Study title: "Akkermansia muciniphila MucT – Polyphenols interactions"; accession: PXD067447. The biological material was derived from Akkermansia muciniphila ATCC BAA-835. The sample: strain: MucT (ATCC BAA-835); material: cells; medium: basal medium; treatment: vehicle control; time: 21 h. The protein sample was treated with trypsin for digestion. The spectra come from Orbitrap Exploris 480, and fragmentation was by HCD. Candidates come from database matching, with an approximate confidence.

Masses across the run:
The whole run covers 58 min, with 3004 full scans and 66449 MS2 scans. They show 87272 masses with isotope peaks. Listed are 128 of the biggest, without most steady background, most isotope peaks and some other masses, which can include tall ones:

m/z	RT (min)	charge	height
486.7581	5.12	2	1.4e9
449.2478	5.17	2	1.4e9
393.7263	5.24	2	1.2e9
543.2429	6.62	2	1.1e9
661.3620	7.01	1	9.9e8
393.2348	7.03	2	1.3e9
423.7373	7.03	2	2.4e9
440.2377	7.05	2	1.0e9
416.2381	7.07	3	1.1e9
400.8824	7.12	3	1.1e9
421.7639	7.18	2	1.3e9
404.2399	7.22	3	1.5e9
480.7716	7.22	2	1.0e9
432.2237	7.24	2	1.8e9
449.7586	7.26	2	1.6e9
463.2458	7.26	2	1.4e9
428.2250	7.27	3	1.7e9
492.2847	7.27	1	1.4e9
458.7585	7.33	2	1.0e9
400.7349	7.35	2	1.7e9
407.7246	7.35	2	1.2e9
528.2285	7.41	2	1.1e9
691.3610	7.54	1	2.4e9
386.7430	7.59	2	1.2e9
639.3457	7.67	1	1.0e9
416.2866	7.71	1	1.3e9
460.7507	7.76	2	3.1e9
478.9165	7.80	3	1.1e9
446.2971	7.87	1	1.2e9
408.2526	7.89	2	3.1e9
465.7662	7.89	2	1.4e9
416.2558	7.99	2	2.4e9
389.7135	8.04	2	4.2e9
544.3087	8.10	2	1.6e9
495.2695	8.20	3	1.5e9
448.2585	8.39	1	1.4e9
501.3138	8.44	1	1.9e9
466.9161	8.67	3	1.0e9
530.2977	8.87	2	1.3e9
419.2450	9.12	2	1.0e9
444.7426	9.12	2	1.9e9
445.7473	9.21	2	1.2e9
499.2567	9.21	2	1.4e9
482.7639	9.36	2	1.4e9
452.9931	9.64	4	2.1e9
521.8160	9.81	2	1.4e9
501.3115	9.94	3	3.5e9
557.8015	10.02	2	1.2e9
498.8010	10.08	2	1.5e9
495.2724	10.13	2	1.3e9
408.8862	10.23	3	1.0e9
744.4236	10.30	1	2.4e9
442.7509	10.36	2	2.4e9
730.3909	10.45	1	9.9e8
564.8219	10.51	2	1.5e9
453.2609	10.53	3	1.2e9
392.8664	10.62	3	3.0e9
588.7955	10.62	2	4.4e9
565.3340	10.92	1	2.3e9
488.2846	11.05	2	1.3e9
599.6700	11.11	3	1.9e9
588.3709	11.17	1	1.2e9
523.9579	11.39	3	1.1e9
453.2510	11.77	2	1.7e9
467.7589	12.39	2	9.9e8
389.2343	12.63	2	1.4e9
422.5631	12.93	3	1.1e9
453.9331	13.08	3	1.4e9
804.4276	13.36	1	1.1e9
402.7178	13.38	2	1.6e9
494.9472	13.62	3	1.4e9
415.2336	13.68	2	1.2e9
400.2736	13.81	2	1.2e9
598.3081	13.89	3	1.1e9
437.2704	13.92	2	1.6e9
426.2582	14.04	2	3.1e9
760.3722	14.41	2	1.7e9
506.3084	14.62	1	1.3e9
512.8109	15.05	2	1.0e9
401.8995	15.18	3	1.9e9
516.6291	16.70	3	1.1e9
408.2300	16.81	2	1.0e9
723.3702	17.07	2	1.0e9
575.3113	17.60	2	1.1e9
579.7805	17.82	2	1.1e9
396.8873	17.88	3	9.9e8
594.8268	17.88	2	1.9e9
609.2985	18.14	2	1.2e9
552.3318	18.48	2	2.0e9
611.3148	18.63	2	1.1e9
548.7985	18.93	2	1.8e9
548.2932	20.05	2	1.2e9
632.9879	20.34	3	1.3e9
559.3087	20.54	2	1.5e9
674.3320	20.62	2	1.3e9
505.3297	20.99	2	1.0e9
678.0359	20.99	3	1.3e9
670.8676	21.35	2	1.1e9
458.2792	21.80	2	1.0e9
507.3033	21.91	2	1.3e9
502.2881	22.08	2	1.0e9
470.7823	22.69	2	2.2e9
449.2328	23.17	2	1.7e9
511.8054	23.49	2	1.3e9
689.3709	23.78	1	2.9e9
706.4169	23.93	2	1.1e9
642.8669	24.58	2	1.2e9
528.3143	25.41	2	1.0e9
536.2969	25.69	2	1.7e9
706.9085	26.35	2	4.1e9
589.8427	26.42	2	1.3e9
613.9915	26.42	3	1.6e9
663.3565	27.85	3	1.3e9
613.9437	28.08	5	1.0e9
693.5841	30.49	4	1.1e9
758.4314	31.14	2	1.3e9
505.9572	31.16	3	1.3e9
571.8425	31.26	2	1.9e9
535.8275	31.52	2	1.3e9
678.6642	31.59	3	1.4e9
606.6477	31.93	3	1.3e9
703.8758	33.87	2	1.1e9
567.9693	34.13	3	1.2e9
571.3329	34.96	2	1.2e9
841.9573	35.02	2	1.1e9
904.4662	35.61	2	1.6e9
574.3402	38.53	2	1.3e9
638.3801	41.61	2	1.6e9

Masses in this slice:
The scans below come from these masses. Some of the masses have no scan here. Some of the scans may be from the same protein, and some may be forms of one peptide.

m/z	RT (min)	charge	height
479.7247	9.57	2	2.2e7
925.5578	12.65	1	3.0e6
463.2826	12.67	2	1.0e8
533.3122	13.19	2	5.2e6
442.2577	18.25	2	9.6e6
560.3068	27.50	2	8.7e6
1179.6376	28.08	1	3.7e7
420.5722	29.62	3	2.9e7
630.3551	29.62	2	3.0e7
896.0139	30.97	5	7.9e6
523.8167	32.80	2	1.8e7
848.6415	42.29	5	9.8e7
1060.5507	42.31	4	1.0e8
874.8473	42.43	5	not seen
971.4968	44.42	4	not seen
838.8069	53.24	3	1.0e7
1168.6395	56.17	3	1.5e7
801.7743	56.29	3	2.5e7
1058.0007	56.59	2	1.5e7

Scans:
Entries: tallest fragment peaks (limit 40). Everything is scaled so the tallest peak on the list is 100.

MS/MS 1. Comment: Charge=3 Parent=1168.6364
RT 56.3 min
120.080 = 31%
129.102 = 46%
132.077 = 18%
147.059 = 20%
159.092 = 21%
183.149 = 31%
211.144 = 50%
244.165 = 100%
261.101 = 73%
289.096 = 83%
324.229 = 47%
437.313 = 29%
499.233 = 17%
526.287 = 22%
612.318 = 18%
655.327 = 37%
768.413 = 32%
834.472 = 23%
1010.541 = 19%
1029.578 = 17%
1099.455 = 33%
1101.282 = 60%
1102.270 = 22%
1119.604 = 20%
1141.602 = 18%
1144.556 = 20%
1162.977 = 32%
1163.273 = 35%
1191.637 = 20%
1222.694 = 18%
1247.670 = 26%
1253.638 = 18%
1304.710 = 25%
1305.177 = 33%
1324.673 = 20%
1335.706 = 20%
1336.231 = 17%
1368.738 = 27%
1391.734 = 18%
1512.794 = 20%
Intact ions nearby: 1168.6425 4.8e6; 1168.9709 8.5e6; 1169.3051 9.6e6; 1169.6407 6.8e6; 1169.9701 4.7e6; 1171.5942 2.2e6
Hits:
1. SDPLLEIKNLVTGFETESGLLKAVDGVSFTVPK: 90%
What each peak is:
120.080 = 31% [imm F]
129.102 = 46% [y(1)-18]
132.077 = 18% [unassigned]
147.059 = 20% [unassigned]
159.092 = 21% [unassigned]
183.149 = 31% [unassigned]
211.144 = 50% [unassigned]
244.165 = 100% [y(2)]
261.101 = 73% [unassigned]
289.096 = 83% [unassigned]
324.229 = 47% [int(PLL)]
437.313 = 29% [unassigned]
499.233 = 17% [unassigned]
526.287 = 22% [b(5)]
612.318 = 18% [unassigned]
655.327 = 37% [b(6)]
768.413 = 32% [b(7)]
834.472 = 23% [y(8)]
1010.541 = 19% [b(9)]
1029.578 = 17% [unassigned]
1099.455 = 33% [unassigned]
1101.282 = 60% [y(31)^3+]
1102.270 = 22% [unassigned]
1119.604 = 20% [y(11)]
1141.602 = 18% [y(22)^2+]
1144.556 = 20% [unassigned]
1162.977 = 32% [precursor-17^3+]
1163.273 = 35% [unassigned]
1191.637 = 20% [unassigned]
1222.694 = 18% [b(11)]
1247.670 = 26% [y(24)^2+]
1253.638 = 18% [unassigned]
1304.710 = 25% [y(25)^2+]
1305.177 = 33% [unassigned]
1324.673 = 20% [unassigned]
1335.706 = 20% [b(25)^2+]
1336.231 = 17% [unassigned]
1368.738 = 27% [y(26)^2+]
1391.734 = 18% [unassigned]
1512.794 = 20% [unassigned]

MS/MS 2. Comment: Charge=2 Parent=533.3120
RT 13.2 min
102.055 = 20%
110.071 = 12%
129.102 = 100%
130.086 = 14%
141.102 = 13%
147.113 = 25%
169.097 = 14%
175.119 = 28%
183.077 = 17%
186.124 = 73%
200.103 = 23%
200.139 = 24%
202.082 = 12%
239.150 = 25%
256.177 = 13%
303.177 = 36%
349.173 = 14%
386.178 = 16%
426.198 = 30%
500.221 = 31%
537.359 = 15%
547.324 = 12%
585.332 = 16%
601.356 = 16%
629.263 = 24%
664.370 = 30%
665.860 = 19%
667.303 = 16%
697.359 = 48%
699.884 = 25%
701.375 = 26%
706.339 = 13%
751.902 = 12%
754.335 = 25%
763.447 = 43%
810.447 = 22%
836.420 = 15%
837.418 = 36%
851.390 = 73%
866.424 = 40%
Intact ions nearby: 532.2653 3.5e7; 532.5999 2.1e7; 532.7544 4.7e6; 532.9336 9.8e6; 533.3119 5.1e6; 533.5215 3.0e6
Hits:
1. VRIPAPEQR: 99%
What each peak is:
102.055 = 20% [imm E]
110.071 = 12% [unassigned]
129.102 = 100% [unassigned]
130.086 = 14% [unassigned]
141.102 = 13% [unassigned]
147.113 = 25% [unassigned]
169.097 = 14% [unassigned]
175.119 = 28% [y(1)]
183.077 = 17% [unassigned]
186.124 = 73% [unassigned]
200.103 = 23% [unassigned]
200.139 = 24% [unassigned]
202.082 = 12% [unassigned]
239.150 = 25% [b(2)-17]
256.177 = 13% [b(2)]
303.177 = 36% [y(2)]
349.173 = 14% [unassigned]
386.178 = 16% [unassigned]
426.198 = 30% [int(APEQ)]
500.221 = 31% [unassigned]
537.359 = 15% [unassigned]
547.324 = 12% [unassigned]
585.332 = 16% [unassigned]
601.356 = 16% [unassigned]
629.263 = 24% [unassigned]
664.370 = 30% [unassigned]
665.860 = 19% [unassigned]
667.303 = 16% [unassigned]
697.359 = 48% [y(6)]
699.884 = 25% [unassigned]
701.375 = 26% [unassigned]
706.339 = 13% [unassigned]
751.902 = 12% [unassigned]
754.335 = 25% [unassigned]
763.447 = 43% [b(7)]
810.447 = 22% [y(7)]
836.420 = 15% [unassigned]
837.418 = 36% [unassigned]
851.390 = 73% [unassigned]
866.424 = 40% [unassigned]

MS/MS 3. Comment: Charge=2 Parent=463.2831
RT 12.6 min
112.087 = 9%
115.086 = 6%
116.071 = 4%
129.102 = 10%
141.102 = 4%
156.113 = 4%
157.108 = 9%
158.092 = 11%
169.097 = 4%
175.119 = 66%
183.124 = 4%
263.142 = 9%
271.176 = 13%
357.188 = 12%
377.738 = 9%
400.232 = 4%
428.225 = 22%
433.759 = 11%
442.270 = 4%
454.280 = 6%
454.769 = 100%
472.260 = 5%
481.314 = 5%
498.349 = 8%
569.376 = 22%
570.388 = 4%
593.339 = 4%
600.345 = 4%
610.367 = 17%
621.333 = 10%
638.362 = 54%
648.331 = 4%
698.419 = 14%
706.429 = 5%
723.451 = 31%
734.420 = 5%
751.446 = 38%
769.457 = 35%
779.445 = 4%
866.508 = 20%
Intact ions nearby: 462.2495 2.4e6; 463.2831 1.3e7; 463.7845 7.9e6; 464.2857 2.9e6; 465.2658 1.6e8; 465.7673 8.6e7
Hits:
1. RAEAPLLR: 99%
What each peak is:
112.087 = 9% [imm R-17]
115.086 = 6% [unassigned]
116.071 = 4% [unassigned]
129.102 = 10% [unassigned]
141.102 = 4% [int(AP-28)]
156.113 = 4% [unassigned]
157.108 = 9% [y(1)-18]
158.092 = 11% [y(1)-17]
169.097 = 4% [int(AP)]
175.119 = 66% [y(1)]
183.124 = 4% [unassigned]
263.142 = 9% [b(5)^2+]
271.176 = 13% [y(2)-17]
357.188 = 12% [b(3)]
377.738 = 9% [unassigned]
400.232 = 4% [a(4)]
428.225 = 22% [b(4)]
433.759 = 11% [unassigned]
442.270 = 4% [unassigned]
454.280 = 6% [precursor-18^2+]
454.769 = 100% [precursor-17^2+]
472.260 = 5% [unassigned]
481.314 = 5% [y(4)-17]
498.349 = 8% [unassigned]
569.376 = 22% [y(5)]
570.388 = 4% [unassigned]
593.339 = 4% [unassigned]
600.345 = 4% [unassigned]
610.367 = 17% [a(6)]
621.333 = 10% [b(6)-17]
638.362 = 54% [b(6)]
648.331 = 4% [unassigned]
698.419 = 14% [y(6)]
706.429 = 5% [unassigned]
723.451 = 31% [a(7)]
734.420 = 5% [b(7)-17]
751.446 = 38% [b(7)]
769.457 = 35% [y(7)]
779.445 = 4% [unassigned]
866.508 = 20% [unassigned]

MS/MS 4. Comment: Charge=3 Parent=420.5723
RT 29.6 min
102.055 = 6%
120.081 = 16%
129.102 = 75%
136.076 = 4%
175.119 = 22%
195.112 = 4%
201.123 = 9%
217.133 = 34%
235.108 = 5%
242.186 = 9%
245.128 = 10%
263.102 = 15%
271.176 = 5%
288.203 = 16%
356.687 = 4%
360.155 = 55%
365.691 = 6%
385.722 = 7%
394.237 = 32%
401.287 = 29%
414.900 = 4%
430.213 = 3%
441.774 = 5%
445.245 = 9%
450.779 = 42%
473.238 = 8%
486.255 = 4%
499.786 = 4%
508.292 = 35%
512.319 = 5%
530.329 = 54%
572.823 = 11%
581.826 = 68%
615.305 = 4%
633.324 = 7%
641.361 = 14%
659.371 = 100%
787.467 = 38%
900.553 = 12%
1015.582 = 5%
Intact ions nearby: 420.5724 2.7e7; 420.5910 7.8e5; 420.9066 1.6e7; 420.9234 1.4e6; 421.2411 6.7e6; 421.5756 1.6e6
Hits:
1. PFDLKEEILR: 99%
What each peak is:
102.055 = 6% [imm E]
120.081 = 16% [imm F]
129.102 = 75% [unassigned]
136.076 = 4% [unassigned]
175.119 = 22% [y(1)]
195.112 = 4% [unassigned]
201.123 = 9% [unassigned]
217.133 = 34% [a(2)]
235.108 = 5% [int(FD-28)]
242.186 = 9% [int(LK)]
245.128 = 10% [b(2)]
263.102 = 15% [int(FD)]
271.176 = 5% [y(2)-17]
288.203 = 16% [y(2)]
356.687 = 4% [b(6)-18^2+]
360.155 = 55% [b(3)]
365.691 = 6% [b(6)^2+]
385.722 = 7% [y(6)-17^2+]
394.237 = 32% [y(6)^2+]
401.287 = 29% [y(3)]
414.900 = 4% [unassigned]
430.213 = 3% [b(7)^2+]
441.774 = 5% [y(7)-18^2+]
445.245 = 9% [a(4)]
450.779 = 42% [y(7)^2+]
473.238 = 8% [b(4)]
486.255 = 4% [int(DLKE)]
499.786 = 4% [unassigned]
508.292 = 35% [y(8)^2+]
512.319 = 5% [y(4)-18]
530.329 = 54% [y(4)]
572.823 = 11% [y(9)-18^2+]
581.826 = 68% [y(9)^2+]
615.305 = 4% [unassigned]
633.324 = 7% [unassigned]
641.361 = 14% [y(5)-18]
659.371 = 100% [y(5)]
787.467 = 38% [y(6)]
900.553 = 12% [y(7)]
1015.582 = 5% [y(8)]

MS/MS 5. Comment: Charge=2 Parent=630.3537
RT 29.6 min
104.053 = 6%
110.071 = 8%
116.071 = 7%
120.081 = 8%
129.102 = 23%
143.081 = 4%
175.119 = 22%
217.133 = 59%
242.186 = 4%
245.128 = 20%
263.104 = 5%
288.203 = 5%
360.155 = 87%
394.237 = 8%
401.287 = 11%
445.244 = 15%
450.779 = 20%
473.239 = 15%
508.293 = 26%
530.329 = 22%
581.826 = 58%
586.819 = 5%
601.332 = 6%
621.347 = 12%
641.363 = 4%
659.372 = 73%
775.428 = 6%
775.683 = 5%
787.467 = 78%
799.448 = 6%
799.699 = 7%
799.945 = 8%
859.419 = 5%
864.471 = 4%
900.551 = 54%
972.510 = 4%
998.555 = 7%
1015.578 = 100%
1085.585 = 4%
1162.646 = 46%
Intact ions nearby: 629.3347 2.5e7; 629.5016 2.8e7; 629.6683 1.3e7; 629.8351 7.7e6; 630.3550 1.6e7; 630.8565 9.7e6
The same neutral mass as scan 4, at another charge and at about the same time. The peaks in common include that scan's y(5), y(6), y(6)^2+, y(7), y(7)^2+, y(8), y(8)^2+ and y(9)^2+.
Hits:
1. PFDLKEEILR: 99%
What each peak is:
104.053 = 6% [unassigned]
110.071 = 8% [unassigned]
116.071 = 7% [unassigned]
120.081 = 8% [imm F]
129.102 = 23% [unassigned]
143.081 = 4% [unassigned]
175.119 = 22% [y(1)]
217.133 = 59% [a(2)]
242.186 = 4% [int(LK)]
245.128 = 20% [b(2)]
263.104 = 5% [int(FD)]
288.203 = 5% [y(2)]
360.155 = 87% [b(3)]
394.237 = 8% [y(6)^2+]
401.287 = 11% [y(3)]
445.244 = 15% [a(4)]
450.779 = 20% [y(7)^2+]
473.239 = 15% [b(4)]
508.293 = 26% [y(8)^2+]
530.329 = 22% [y(4)]
581.826 = 58% [y(9)^2+]
586.819 = 5% [unassigned]
601.332 = 6% [b(5)]
621.347 = 12% [precursor-18^2+]
641.363 = 4% [y(5)-18]
659.372 = 73% [y(5)]
775.428 = 6% [unassigned]
775.683 = 5% [unassigned]
787.467 = 78% [y(6)]
799.448 = 6% [unassigned]
799.699 = 7% [unassigned]
799.945 = 8% [unassigned]
859.419 = 5% [b(7)]
864.471 = 4% [unassigned]
900.551 = 54% [y(7)]
972.510 = 4% [b(8)]
998.555 = 7% [y(8)-17]
1015.578 = 100% [y(8)]
1085.585 = 4% [b(9)]
1162.646 = 46% [y(9)]

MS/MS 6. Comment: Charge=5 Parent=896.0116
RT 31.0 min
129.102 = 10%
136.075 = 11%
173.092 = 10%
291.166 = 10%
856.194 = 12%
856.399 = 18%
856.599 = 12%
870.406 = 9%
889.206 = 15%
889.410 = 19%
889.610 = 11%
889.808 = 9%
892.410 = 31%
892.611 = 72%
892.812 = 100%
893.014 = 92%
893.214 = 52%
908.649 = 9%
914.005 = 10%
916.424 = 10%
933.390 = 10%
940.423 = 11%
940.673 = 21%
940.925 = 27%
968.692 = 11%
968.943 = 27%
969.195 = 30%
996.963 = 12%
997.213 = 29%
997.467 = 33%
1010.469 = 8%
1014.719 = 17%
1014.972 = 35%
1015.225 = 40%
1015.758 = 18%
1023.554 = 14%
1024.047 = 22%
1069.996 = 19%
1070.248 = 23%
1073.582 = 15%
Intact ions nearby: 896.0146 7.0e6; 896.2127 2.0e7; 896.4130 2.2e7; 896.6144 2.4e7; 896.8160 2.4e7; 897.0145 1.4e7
Hits: unknown

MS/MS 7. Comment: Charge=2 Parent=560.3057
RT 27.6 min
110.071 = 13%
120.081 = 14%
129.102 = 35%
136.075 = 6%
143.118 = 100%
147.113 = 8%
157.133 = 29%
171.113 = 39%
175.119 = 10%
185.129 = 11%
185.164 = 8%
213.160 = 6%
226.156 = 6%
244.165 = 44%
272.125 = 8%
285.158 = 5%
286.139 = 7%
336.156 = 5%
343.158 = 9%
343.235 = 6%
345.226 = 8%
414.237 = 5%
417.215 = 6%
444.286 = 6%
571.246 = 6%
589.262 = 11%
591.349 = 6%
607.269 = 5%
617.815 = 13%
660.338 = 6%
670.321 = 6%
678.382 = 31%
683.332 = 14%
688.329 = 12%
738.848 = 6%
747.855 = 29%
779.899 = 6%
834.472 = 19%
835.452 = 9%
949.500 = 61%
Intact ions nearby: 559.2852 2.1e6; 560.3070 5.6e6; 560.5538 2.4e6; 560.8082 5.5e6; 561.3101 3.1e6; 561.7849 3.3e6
Hits:
1. AVDGVSFTVPK: 99%
What each peak is:
110.071 = 13% [unassigned]
120.081 = 14% [imm F]
129.102 = 35% [y(1)-18]
136.075 = 6% [unassigned]
143.118 = 100% [a(2)]
147.113 = 8% [y(1)]
157.133 = 29% [unassigned]
171.113 = 39% [b(2)]
175.119 = 10% [unassigned]
185.129 = 11% [unassigned]
185.164 = 8% [unassigned]
213.160 = 6% [unassigned]
226.156 = 6% [y(2)-18]
244.165 = 44% [y(2)]
272.125 = 8% [int(VDG)]
285.158 = 5% [unassigned]
286.139 = 7% [b(3)]
336.156 = 5% [int(SFT)]
343.158 = 9% [b(4)]
343.235 = 6% [y(3)]
345.226 = 8% [unassigned]
414.237 = 5% [unassigned]
417.215 = 6% [unassigned]
444.286 = 6% [y(4)]
571.246 = 6% [unassigned]
589.262 = 11% [unassigned]
591.349 = 6% [y(5)]
607.269 = 5% [unassigned]
617.815 = 13% [unassigned]
660.338 = 6% [unassigned]
670.321 = 6% [unassigned]
678.382 = 31% [y(6)]
683.332 = 14% [unassigned]
688.329 = 12% [unassigned]
738.848 = 6% [unassigned]
747.855 = 29% [unassigned]
779.899 = 6% [unassigned]
834.472 = 19% [y(8)]
835.452 = 9% [unassigned]
949.500 = 61% [y(9)]

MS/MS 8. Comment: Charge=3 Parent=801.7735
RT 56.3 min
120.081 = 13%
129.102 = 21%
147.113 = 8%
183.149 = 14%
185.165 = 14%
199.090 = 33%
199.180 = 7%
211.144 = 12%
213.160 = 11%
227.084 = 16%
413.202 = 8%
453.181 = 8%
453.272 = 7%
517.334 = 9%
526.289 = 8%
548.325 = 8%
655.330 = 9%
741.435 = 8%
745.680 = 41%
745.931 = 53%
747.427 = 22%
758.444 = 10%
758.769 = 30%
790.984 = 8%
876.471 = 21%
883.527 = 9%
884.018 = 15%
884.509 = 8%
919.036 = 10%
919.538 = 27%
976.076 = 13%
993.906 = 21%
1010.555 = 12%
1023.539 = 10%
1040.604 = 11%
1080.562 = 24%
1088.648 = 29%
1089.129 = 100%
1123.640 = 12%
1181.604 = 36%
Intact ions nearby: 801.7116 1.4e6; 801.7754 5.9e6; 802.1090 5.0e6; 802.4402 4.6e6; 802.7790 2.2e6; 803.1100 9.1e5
Against scan 1, the neutral mass is about 1100.59 Da lighter. The peaks in common include scan 1's b(5), b(6) and b(9).
Hits:
1. SDPLLEIKNLVTGFETESGLLK: 99%
What each peak is:
120.081 = 13% [imm F]
129.102 = 21% [y(1)-18]
147.113 = 8% [y(1)]
183.149 = 14% [unassigned]
185.165 = 14% [unassigned]
199.090 = 33% [unassigned]
199.180 = 7% [unassigned]
211.144 = 12% [unassigned]
213.160 = 11% [unassigned]
227.084 = 16% [unassigned]
413.202 = 8% [b(4)]
453.181 = 8% [unassigned]
453.272 = 7% [int(PLLE)]
517.334 = 9% [y(5)]
526.289 = 8% [b(5)]
548.325 = 8% [unassigned]
655.330 = 9% [b(6)]
741.435 = 8% [unassigned]
745.680 = 41% [unassigned]
745.931 = 53% [unassigned]
747.427 = 22% [y(7)]
758.444 = 10% [unassigned]
758.769 = 30% [unassigned]
790.984 = 8% [unassigned]
876.471 = 21% [y(8)]
883.527 = 9% [unassigned]
884.018 = 15% [unassigned]
884.509 = 8% [unassigned]
919.036 = 10% [unassigned]
919.538 = 27% [unassigned]
976.076 = 13% [unassigned]
993.906 = 21% [unassigned]
1010.555 = 12% [b(9)]
1023.539 = 10% [y(9)]
1040.604 = 11% [unassigned]
1080.562 = 24% [y(10)]
1088.648 = 29% [unassigned]
1089.129 = 100% [unassigned]
1123.640 = 12% [b(10)]
1181.604 = 36% [y(11)]

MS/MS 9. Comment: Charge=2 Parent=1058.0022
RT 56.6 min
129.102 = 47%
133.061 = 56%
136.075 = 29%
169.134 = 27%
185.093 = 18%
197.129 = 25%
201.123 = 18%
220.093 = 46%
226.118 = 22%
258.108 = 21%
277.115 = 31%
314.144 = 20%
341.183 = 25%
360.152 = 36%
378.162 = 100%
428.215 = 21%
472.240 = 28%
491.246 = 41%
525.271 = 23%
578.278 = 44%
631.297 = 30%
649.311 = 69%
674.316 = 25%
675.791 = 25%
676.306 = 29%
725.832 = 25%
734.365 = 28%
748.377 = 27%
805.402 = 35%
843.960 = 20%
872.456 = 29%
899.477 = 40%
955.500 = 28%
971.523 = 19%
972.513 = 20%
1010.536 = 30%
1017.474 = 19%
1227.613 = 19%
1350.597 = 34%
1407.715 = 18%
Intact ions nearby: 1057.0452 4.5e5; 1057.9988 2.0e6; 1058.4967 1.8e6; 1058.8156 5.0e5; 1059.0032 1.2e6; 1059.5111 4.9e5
Hits: unassigned

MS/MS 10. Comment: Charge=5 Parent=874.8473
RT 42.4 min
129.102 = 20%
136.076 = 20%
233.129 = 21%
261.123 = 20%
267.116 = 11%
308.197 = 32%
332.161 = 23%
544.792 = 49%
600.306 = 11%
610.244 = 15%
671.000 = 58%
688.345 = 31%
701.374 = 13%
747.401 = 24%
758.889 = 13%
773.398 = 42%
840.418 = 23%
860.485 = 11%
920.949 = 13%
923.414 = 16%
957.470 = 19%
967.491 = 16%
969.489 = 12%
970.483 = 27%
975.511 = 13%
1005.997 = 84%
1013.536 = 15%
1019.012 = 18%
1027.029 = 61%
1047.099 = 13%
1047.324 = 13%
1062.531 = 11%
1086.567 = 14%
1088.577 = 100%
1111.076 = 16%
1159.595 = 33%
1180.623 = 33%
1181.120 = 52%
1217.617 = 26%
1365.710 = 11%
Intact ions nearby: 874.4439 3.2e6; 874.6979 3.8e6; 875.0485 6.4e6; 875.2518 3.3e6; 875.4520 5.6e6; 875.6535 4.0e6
Hits:
1. MTKQQAPSTIGYADGKYVLPPLPYAYDALEPMLDEKTVR: 90%
What each peak is:
129.102 = 20% [unassigned]
136.076 = 20% [imm Y]
233.129 = 21% [int(PY-28)]
261.123 = 20% [int(PY)]
267.116 = 11% [unassigned]
308.197 = 32% [int(LPP)]
332.161 = 23% [int(PYA)]
544.792 = 49% [y(9)^2+]
600.306 = 11% [y(10)-18^2+]
610.244 = 15% [unassigned]
671.000 = 58% [y(17)^3+]
688.345 = 31% [b(6)]
701.374 = 13% [y(12)^2+]
747.401 = 24% [y(6)]
758.889 = 13% [y(13)^2+]
773.398 = 42% [y(20)^3+]
840.418 = 23% [y(14)^2+]
860.485 = 11% [y(7)]
920.949 = 13% [b(17)^2+]
923.414 = 16% [unassigned]
957.470 = 19% [y(16)^2+]
967.491 = 16% [unassigned]
969.489 = 12% [unassigned]
970.483 = 27% [b(18)^2+]
975.511 = 13% [unassigned]
1005.997 = 84% [y(17)^2+]
1013.536 = 15% [unassigned]
1019.012 = 18% [unassigned]
1027.029 = 61% [b(19)^2+]
1047.099 = 13% [unassigned]
1047.324 = 13% [unassigned]
1062.531 = 11% [y(18)^2+]
1086.567 = 14% [b(10)]
1088.577 = 100% [y(9)]
1111.076 = 16% [unassigned]
1159.595 = 33% [y(20)^2+]
1180.623 = 33% [b(22)^2+]
1181.120 = 52% [b(22)^2+ M+1]
1217.617 = 26% [y(10)]
1365.710 = 11% [unassigned]

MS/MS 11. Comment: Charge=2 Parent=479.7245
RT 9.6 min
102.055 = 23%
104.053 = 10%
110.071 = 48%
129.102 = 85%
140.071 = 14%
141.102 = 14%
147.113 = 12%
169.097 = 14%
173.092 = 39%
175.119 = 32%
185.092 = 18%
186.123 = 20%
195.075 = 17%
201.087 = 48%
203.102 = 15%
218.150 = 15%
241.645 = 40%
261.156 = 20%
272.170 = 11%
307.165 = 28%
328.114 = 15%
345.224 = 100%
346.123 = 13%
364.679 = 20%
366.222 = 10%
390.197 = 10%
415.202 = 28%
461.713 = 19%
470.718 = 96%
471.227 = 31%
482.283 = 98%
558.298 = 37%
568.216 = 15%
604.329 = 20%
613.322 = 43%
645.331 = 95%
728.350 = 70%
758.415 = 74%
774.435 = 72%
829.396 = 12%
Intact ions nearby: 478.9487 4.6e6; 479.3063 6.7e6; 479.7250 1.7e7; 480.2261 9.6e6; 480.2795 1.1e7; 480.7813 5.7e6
Hits:
1. ETDMHGIR: 99%
What each peak is:
102.055 = 23% [a(1)]
104.053 = 10% [imm M]
110.071 = 48% [imm H]
129.102 = 85% [unassigned]
140.071 = 14% [unassigned]
141.102 = 14% [unassigned]
147.113 = 12% [unassigned]
169.097 = 14% [unassigned]
173.092 = 39% [unassigned]
175.119 = 32% [y(1)]
185.092 = 18% [unassigned]
186.123 = 20% [unassigned]
195.075 = 17% [unassigned]
201.087 = 48% [unassigned]
203.102 = 15% [a(2)]
218.150 = 15% [unassigned]
241.645 = 40% [y(4)^2+]
261.156 = 20% [unassigned]
272.170 = 11% [unassigned]
307.165 = 28% [y(5)^2+]
328.114 = 15% [b(3)-18]
345.224 = 100% [y(3)]
346.123 = 13% [b(3)]
364.679 = 20% [y(6)^2+]
366.222 = 10% [unassigned]
390.197 = 10% [unassigned]
415.202 = 28% [y(7)^2+]
461.713 = 19% [unassigned]
470.718 = 96% [precursor-18^2+]
471.227 = 31% [unassigned]
482.283 = 98% [y(4)]
558.298 = 37% [unassigned]
568.216 = 15% [unassigned]
604.329 = 20% [unassigned]
613.322 = 43% [y(5)]
645.331 = 95% [unassigned]
728.350 = 70% [y(6)]
758.415 = 74% [unassigned]
774.435 = 72% [unassigned]
829.396 = 12% [y(7)]

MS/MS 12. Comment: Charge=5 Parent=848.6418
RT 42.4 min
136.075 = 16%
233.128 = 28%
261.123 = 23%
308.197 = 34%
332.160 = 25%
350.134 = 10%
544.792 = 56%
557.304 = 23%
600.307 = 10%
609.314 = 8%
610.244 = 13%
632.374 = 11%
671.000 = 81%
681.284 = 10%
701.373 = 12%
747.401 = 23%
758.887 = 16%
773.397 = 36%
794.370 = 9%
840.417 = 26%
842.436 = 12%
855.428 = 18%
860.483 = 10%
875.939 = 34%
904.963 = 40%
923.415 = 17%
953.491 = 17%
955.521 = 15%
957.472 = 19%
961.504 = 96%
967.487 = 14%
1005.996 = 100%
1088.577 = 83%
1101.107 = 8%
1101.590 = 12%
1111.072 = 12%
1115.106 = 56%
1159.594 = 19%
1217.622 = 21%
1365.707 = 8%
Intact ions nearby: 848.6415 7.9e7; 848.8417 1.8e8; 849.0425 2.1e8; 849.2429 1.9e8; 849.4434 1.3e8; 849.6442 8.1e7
Against scan 10, the neutral mass is about 131.03 Da lighter. Recurring here: that scan's y(12)^2+, y(13)^2+, y(14)^2+, y(16)^2+, y(17)^2+, y(17)^3+, y(20)^2+ and y(20)^3+. Shifted by that mass, divided by the ion's charge: that scan's b(6) to 557.304 (b(5) here), b(10) to 955.521 (b(9) here), b(17)^2+ to 855.428 (b(16)^2+ here), b(18)^2+ to 904.963 (b(17)^2+ here), b(19)^2+ to 961.504 (b(18)^2+ here).
Hits:
1. TKQQAPSTIGYADGKYVLPPLPYAYDALEPMLDEKTVR: 90%
What each peak is:
136.075 = 16% [imm Y]
233.128 = 28% [int(PY-28)]
261.123 = 23% [int(PY)]
308.197 = 34% [int(LPP)]
332.160 = 25% [int(PYA)]
350.134 = 10% [int(YAD)]
544.792 = 56% [y(9)^2+]
557.304 = 23% [b(5)]
600.307 = 10% [y(10)-18^2+]
609.314 = 8% [y(10)^2+]
610.244 = 13% [unassigned]
632.374 = 11% [y(5)]
671.000 = 81% [y(17)^3+]
681.284 = 10% [int(PYAYDA)]
701.373 = 12% [y(12)^2+]
747.401 = 23% [y(6)]
758.887 = 16% [y(13)^2+]
773.397 = 36% [y(20)^3+]
794.370 = 9% [unassigned]
840.417 = 26% [y(14)^2+]
842.436 = 12% [b(8)]
855.428 = 18% [b(16)^2+]
860.483 = 10% [y(7)]
875.939 = 34% [y(15)^2+]
904.963 = 40% [b(17)^2+]
923.415 = 17% [unassigned]
953.491 = 17% [unassigned]
955.521 = 15% [b(9)]
957.472 = 19% [y(16)^2+]
961.504 = 96% [b(18)^2+]
967.487 = 14% [unassigned]
1005.996 = 100% [y(17)^2+]
1088.577 = 83% [y(9)]
1101.107 = 8% [unassigned]
1101.590 = 12% [unassigned]
1111.072 = 12% [y(19)^2+]
1115.106 = 56% [b(21)^2+]
1159.594 = 19% [y(20)^2+]
1217.622 = 21% [y(10)]
1365.707 = 8% [unassigned]

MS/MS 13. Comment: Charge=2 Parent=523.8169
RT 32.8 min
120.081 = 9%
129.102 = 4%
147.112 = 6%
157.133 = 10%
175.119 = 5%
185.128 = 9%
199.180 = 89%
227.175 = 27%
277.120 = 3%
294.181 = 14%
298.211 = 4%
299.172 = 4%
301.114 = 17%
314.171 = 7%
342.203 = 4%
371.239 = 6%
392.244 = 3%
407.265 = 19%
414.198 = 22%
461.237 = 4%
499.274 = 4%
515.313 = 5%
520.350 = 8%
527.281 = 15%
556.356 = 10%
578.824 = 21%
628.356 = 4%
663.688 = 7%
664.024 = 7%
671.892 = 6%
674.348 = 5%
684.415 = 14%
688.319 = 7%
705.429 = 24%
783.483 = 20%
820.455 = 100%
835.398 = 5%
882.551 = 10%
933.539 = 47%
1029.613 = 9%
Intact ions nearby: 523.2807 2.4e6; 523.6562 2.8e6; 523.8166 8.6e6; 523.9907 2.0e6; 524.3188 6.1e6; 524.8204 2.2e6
Hits:
1. ILDGQILFK: 99%
What each peak is:
120.081 = 9% [imm F]
129.102 = 4% [y(1)-18]
147.112 = 6% [y(1)]
157.133 = 10% [unassigned]
175.119 = 5% [unassigned]
185.128 = 9% [unassigned]
199.180 = 89% [a(2)]
227.175 = 27% [b(2)]
277.120 = 3% [unassigned]
294.181 = 14% [y(2)]
298.211 = 4% [unassigned]
299.172 = 4% [int(GQI)]
301.114 = 17% [int(DGQ)]
314.171 = 7% [unassigned]
342.203 = 4% [b(3)]
371.239 = 6% [unassigned]
392.244 = 3% [unassigned]
407.265 = 19% [y(3)]
414.198 = 22% [int(LDGQ)]
461.237 = 4% [unassigned]
499.274 = 4% [unassigned]
515.313 = 5% [unassigned]
520.350 = 8% [y(4)]
527.281 = 15% [b(5)]
556.356 = 10% [unassigned]
578.824 = 21% [unassigned]
628.356 = 4% [unassigned]
663.688 = 7% [unassigned]
664.024 = 7% [unassigned]
671.892 = 6% [unassigned]
674.348 = 5% [unassigned]
684.415 = 14% [unassigned]
688.319 = 7% [unassigned]
705.429 = 24% [y(6)]
783.483 = 20% [unassigned]
820.455 = 100% [y(7)]
835.398 = 5% [unassigned]
882.551 = 10% [unassigned]
933.539 = 47% [y(8)]
1029.613 = 9% [unassigned]
Likely also present: IIAIEFVVQGKPVR (3+), giving y(1) 175.119, b(3) 298.211, y(3) 371.239, y(5) 556.356, y(6) 684.415, y(7) 783.483, y(8) 882.551, y(9) 1029.613

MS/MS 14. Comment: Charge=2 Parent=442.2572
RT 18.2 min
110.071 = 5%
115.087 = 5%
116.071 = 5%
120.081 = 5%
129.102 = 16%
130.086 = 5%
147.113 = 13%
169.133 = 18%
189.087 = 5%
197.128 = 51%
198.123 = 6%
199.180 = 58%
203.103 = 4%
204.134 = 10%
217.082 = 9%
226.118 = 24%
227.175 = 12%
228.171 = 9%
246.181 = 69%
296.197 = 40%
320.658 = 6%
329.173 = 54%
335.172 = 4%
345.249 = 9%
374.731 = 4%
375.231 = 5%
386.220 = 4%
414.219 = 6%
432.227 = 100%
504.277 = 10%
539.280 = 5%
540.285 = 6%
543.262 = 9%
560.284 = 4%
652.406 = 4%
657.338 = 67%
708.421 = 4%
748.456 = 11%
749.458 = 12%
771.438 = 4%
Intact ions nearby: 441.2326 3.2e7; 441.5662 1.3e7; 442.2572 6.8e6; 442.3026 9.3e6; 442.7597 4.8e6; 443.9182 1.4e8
Hits:
1. LLPQPMGK: 99%
What each peak is:
110.071 = 5% [unassigned]
115.087 = 5% [unassigned]
116.071 = 5% [unassigned]
120.081 = 5% [unassigned]
129.102 = 16% [y(1)-18]
130.086 = 5% [y(1)-17]
147.113 = 13% [y(1)]
169.133 = 18% [unassigned]
189.087 = 5% [unassigned]
197.128 = 51% [unassigned]
198.123 = 6% [int(PQ-28)]
199.180 = 58% [a(2)]
203.103 = 4% [unassigned]
204.134 = 10% [y(2)]
217.082 = 9% [unassigned]
226.118 = 24% [int(PQ)]
227.175 = 12% [b(2)]
228.171 = 9% [unassigned]
246.181 = 69% [unassigned]
296.197 = 40% [unassigned]
320.658 = 6% [y(6)-17^2+]
329.173 = 54% [y(6)^2+]
335.172 = 4% [y(3)]
345.249 = 9% [unassigned]
374.731 = 4% [unassigned]
375.231 = 5% [unassigned]
386.220 = 4% [unassigned]
414.219 = 6% [y(4)-18]
432.227 = 100% [y(4)]
504.277 = 10% [unassigned]
539.280 = 5% [unassigned]
540.285 = 6% [unassigned]
543.262 = 9% [y(5)-17]
560.284 = 4% [y(5)]
652.406 = 4% [unassigned]
657.338 = 67% [y(6)]
708.421 = 4% [unassigned]
748.456 = 11% [unassigned]
749.458 = 12% [unassigned]
771.438 = 4% [unassigned]

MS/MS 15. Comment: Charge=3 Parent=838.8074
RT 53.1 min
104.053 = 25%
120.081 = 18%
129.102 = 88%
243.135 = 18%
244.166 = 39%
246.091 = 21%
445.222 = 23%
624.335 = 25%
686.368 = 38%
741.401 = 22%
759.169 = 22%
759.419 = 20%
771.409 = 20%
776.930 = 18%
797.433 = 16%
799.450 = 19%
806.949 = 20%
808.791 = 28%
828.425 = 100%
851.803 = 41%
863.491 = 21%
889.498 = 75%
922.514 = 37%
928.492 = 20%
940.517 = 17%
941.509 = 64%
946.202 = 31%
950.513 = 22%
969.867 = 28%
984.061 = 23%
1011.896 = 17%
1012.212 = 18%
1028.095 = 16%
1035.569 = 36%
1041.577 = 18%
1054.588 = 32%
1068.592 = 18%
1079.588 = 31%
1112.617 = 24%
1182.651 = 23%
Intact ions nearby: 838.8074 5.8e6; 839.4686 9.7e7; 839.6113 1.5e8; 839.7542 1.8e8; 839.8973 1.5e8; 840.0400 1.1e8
Hits:
1. MNTLEKLYLALRDLSPAVELPK: 60%
What each peak is:
104.053 = 25% [imm M]
120.081 = 18% [unassigned]
129.102 = 88% [y(1)-18]
243.135 = 18% [unassigned]
244.166 = 39% [y(2)]
246.091 = 21% [b(2)]
445.222 = 23% [unassigned]
624.335 = 25% [unassigned]
686.368 = 38% [unassigned]
741.401 = 22% [unassigned]
759.169 = 22% [unassigned]
759.419 = 20% [unassigned]
771.409 = 20% [unassigned]
776.930 = 18% [unassigned]
797.433 = 16% [unassigned]
799.450 = 19% [unassigned]
806.949 = 20% [unassigned]
808.791 = 28% [unassigned]
828.425 = 100% [unassigned]
851.803 = 41% [unassigned]
863.491 = 21% [unassigned]
889.498 = 75% [unassigned]
922.514 = 37% [unassigned]
928.492 = 20% [unassigned]
940.517 = 17% [unassigned]
941.509 = 64% [unassigned]
946.202 = 31% [unassigned]
950.513 = 22% [unassigned]
969.867 = 28% [unassigned]
984.061 = 23% [unassigned]
1011.896 = 17% [unassigned]
1012.212 = 18% [unassigned]
1028.095 = 16% [y(18)^2+]
1035.569 = 36% [unassigned]
1041.577 = 18% [unassigned]
1054.588 = 32% [unassigned]
1068.592 = 18% [y(10)]
1079.588 = 31% [b(19)^2+]
1112.617 = 24% [unassigned]
1182.651 = 23% [unassigned]

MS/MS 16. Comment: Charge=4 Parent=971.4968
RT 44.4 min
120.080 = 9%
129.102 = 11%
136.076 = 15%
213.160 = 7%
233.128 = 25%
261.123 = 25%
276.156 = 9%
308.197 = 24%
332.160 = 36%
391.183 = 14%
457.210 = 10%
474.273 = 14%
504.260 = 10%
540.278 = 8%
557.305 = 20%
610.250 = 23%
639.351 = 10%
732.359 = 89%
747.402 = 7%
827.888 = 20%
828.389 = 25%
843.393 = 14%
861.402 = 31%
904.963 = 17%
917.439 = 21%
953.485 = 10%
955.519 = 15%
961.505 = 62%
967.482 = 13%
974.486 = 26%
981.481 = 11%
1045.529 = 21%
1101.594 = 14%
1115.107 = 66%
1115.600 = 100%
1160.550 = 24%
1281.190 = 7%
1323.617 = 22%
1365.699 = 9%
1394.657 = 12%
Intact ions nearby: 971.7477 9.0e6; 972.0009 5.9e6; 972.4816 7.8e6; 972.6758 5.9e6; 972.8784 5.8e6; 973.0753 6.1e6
Against scan 12, the neutral mass is about 356.21 Da lighter. Recurring here: that scan's b(5), b(9), b(17)^2+, b(18)^2+ and b(21)^2+. Moved by the same mass, divided by the ion's charge: that scan's y(5) to 276.156 (y(2) here), y(6) to 391.183 (y(3) here), y(9) to 732.359 (y(6) here), y(10) to 861.402 (y(7) here), y(17)^2+ to 827.888 (y(14)^2+ here).
Hits:
1. TKQQAPSTIGYADGKYVLPPLPYAYDALEPMLDEK: 90%
What each peak is:
120.080 = 9% [unassigned]
129.102 = 11% [y(1)-18]
136.076 = 15% [imm Y]
213.160 = 7% [int(VL)]
233.128 = 25% [int(PY-28)]
261.123 = 25% [int(PY)]
276.156 = 9% [y(2)]
308.197 = 24% [int(LPP)]
332.160 = 36% [int(PYA)]
391.183 = 14% [y(3)]
457.210 = 10% [int(PMLD)]
474.273 = 14% [unassigned]
504.260 = 10% [unassigned]
540.278 = 8% [b(5)-17]
557.305 = 20% [b(5)]
610.250 = 23% [int(PYAYD)]
639.351 = 10% [int(PPLPYA)]
732.359 = 89% [y(6)]
747.402 = 7% [unassigned]
827.888 = 20% [y(14)^2+]
828.389 = 25% [y(14)^2+ M+1]
843.393 = 14% [y(7)-18]
861.402 = 31% [y(7)]
904.963 = 17% [b(17)^2+]
917.439 = 21% [unassigned]
953.485 = 10% [unassigned]
955.519 = 15% [b(9)]
961.505 = 62% [b(18)^2+]
967.482 = 13% [unassigned]
974.486 = 26% [y(8)]
981.481 = 11% [y(17)^2+]
1045.529 = 21% [y(9)]
1101.594 = 14% [unassigned]
1115.107 = 66% [b(21)^2+]
1115.600 = 100% [b(21)^2+ M+1]
1160.550 = 24% [y(10)]
1281.190 = 7% [unassigned]
1323.617 = 22% [y(11)]
1365.699 = 9% [unassigned]
1394.657 = 12% [y(12)]

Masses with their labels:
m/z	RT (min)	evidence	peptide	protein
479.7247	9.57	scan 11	ETDMHGIR	Oligopeptide/dipeptide ABC transporter, ATPase subunit (B2UN55)
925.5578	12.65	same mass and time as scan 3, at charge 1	RAEAPLLR	Quinolinate synthase (B2UPT0)
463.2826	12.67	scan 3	RAEAPLLR	Quinolinate synthase (B2UPT0)
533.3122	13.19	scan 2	VRIPAPEQR	Oligopeptide/dipeptide ABC transporter, ATPase subunit (B2UN55)
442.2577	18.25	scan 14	LLPQPMGK	Oligopeptide/dipeptide ABC transporter, ATPase subunit (B2UN55)
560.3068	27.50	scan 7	AVDGVSFTVPK	Oligopeptide/dipeptide ABC transporter, ATPase subunit (B2UN55)
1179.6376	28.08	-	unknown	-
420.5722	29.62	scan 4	PFDLKEEILR	Quinolinate synthase (B2UPT0)
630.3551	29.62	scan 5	PFDLKEEILR	Quinolinate synthase (B2UPT0)
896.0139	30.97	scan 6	unknown	-
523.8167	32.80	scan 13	ILDGQILFK	Oligopeptide/dipeptide ABC transporter, ATPase subunit (B2UN55)
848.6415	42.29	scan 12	TKQQAPSTIGYADGKYVLPPLPYAYDALEPMLDEKTVR	Superoxide dismutase (B2ULM5)
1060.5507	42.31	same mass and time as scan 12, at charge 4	TKQQAPSTIGYADGKYVLPPLPYAYDALEPMLDEKTVR	Superoxide dismutase (B2ULM5)
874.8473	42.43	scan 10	MTKQQAPSTIGYADGKYVLPPLPYAYDALEPMLDEKTVR	Superoxide dismutase (B2ULM5)
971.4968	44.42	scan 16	TKQQAPSTIGYADGKYVLPPLPYAYDALEPMLDEK	Superoxide dismutase (B2ULM5)
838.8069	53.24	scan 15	MNTLEKLYLALRDLSPAVELPK (uncertain)	Quinolinate synthase (B2UPT0), if the peptide is right
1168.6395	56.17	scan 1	SDPLLEIKNLVTGFETESGLLKAVDGVSFTVPK	Oligopeptide/dipeptide ABC transporter, ATPase subunit (B2UN55)
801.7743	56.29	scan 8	SDPLLEIKNLVTGFETESGLLK	Oligopeptide/dipeptide ABC transporter, ATPase subunit (B2UN55)
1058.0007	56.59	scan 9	unknown	-

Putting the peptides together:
- Scans 1, 2, 7, 8, 11, 13 and 14: 7 peptides of Oligopeptide/dipeptide ABC transporter, ATPase subunit (Amuc_1852, B2UN55). These scans cover residues 2-34, 58-74, 83-90 and 141-149 of its 325 residues.
- Scans 3, 4 and 5: 2 peptides of Quinolinate synthase (Amuc_2150, B2UPT0). These scans cover residues 3-12 and 297-304 of its 311 residues. Scan 15 may belong here too.
- Scans 10, 12 and 16: 3 peptides of Superoxide dismutase (Amuc_1592, B2ULM5). These scans cover residues 1-39 of its 214 residues.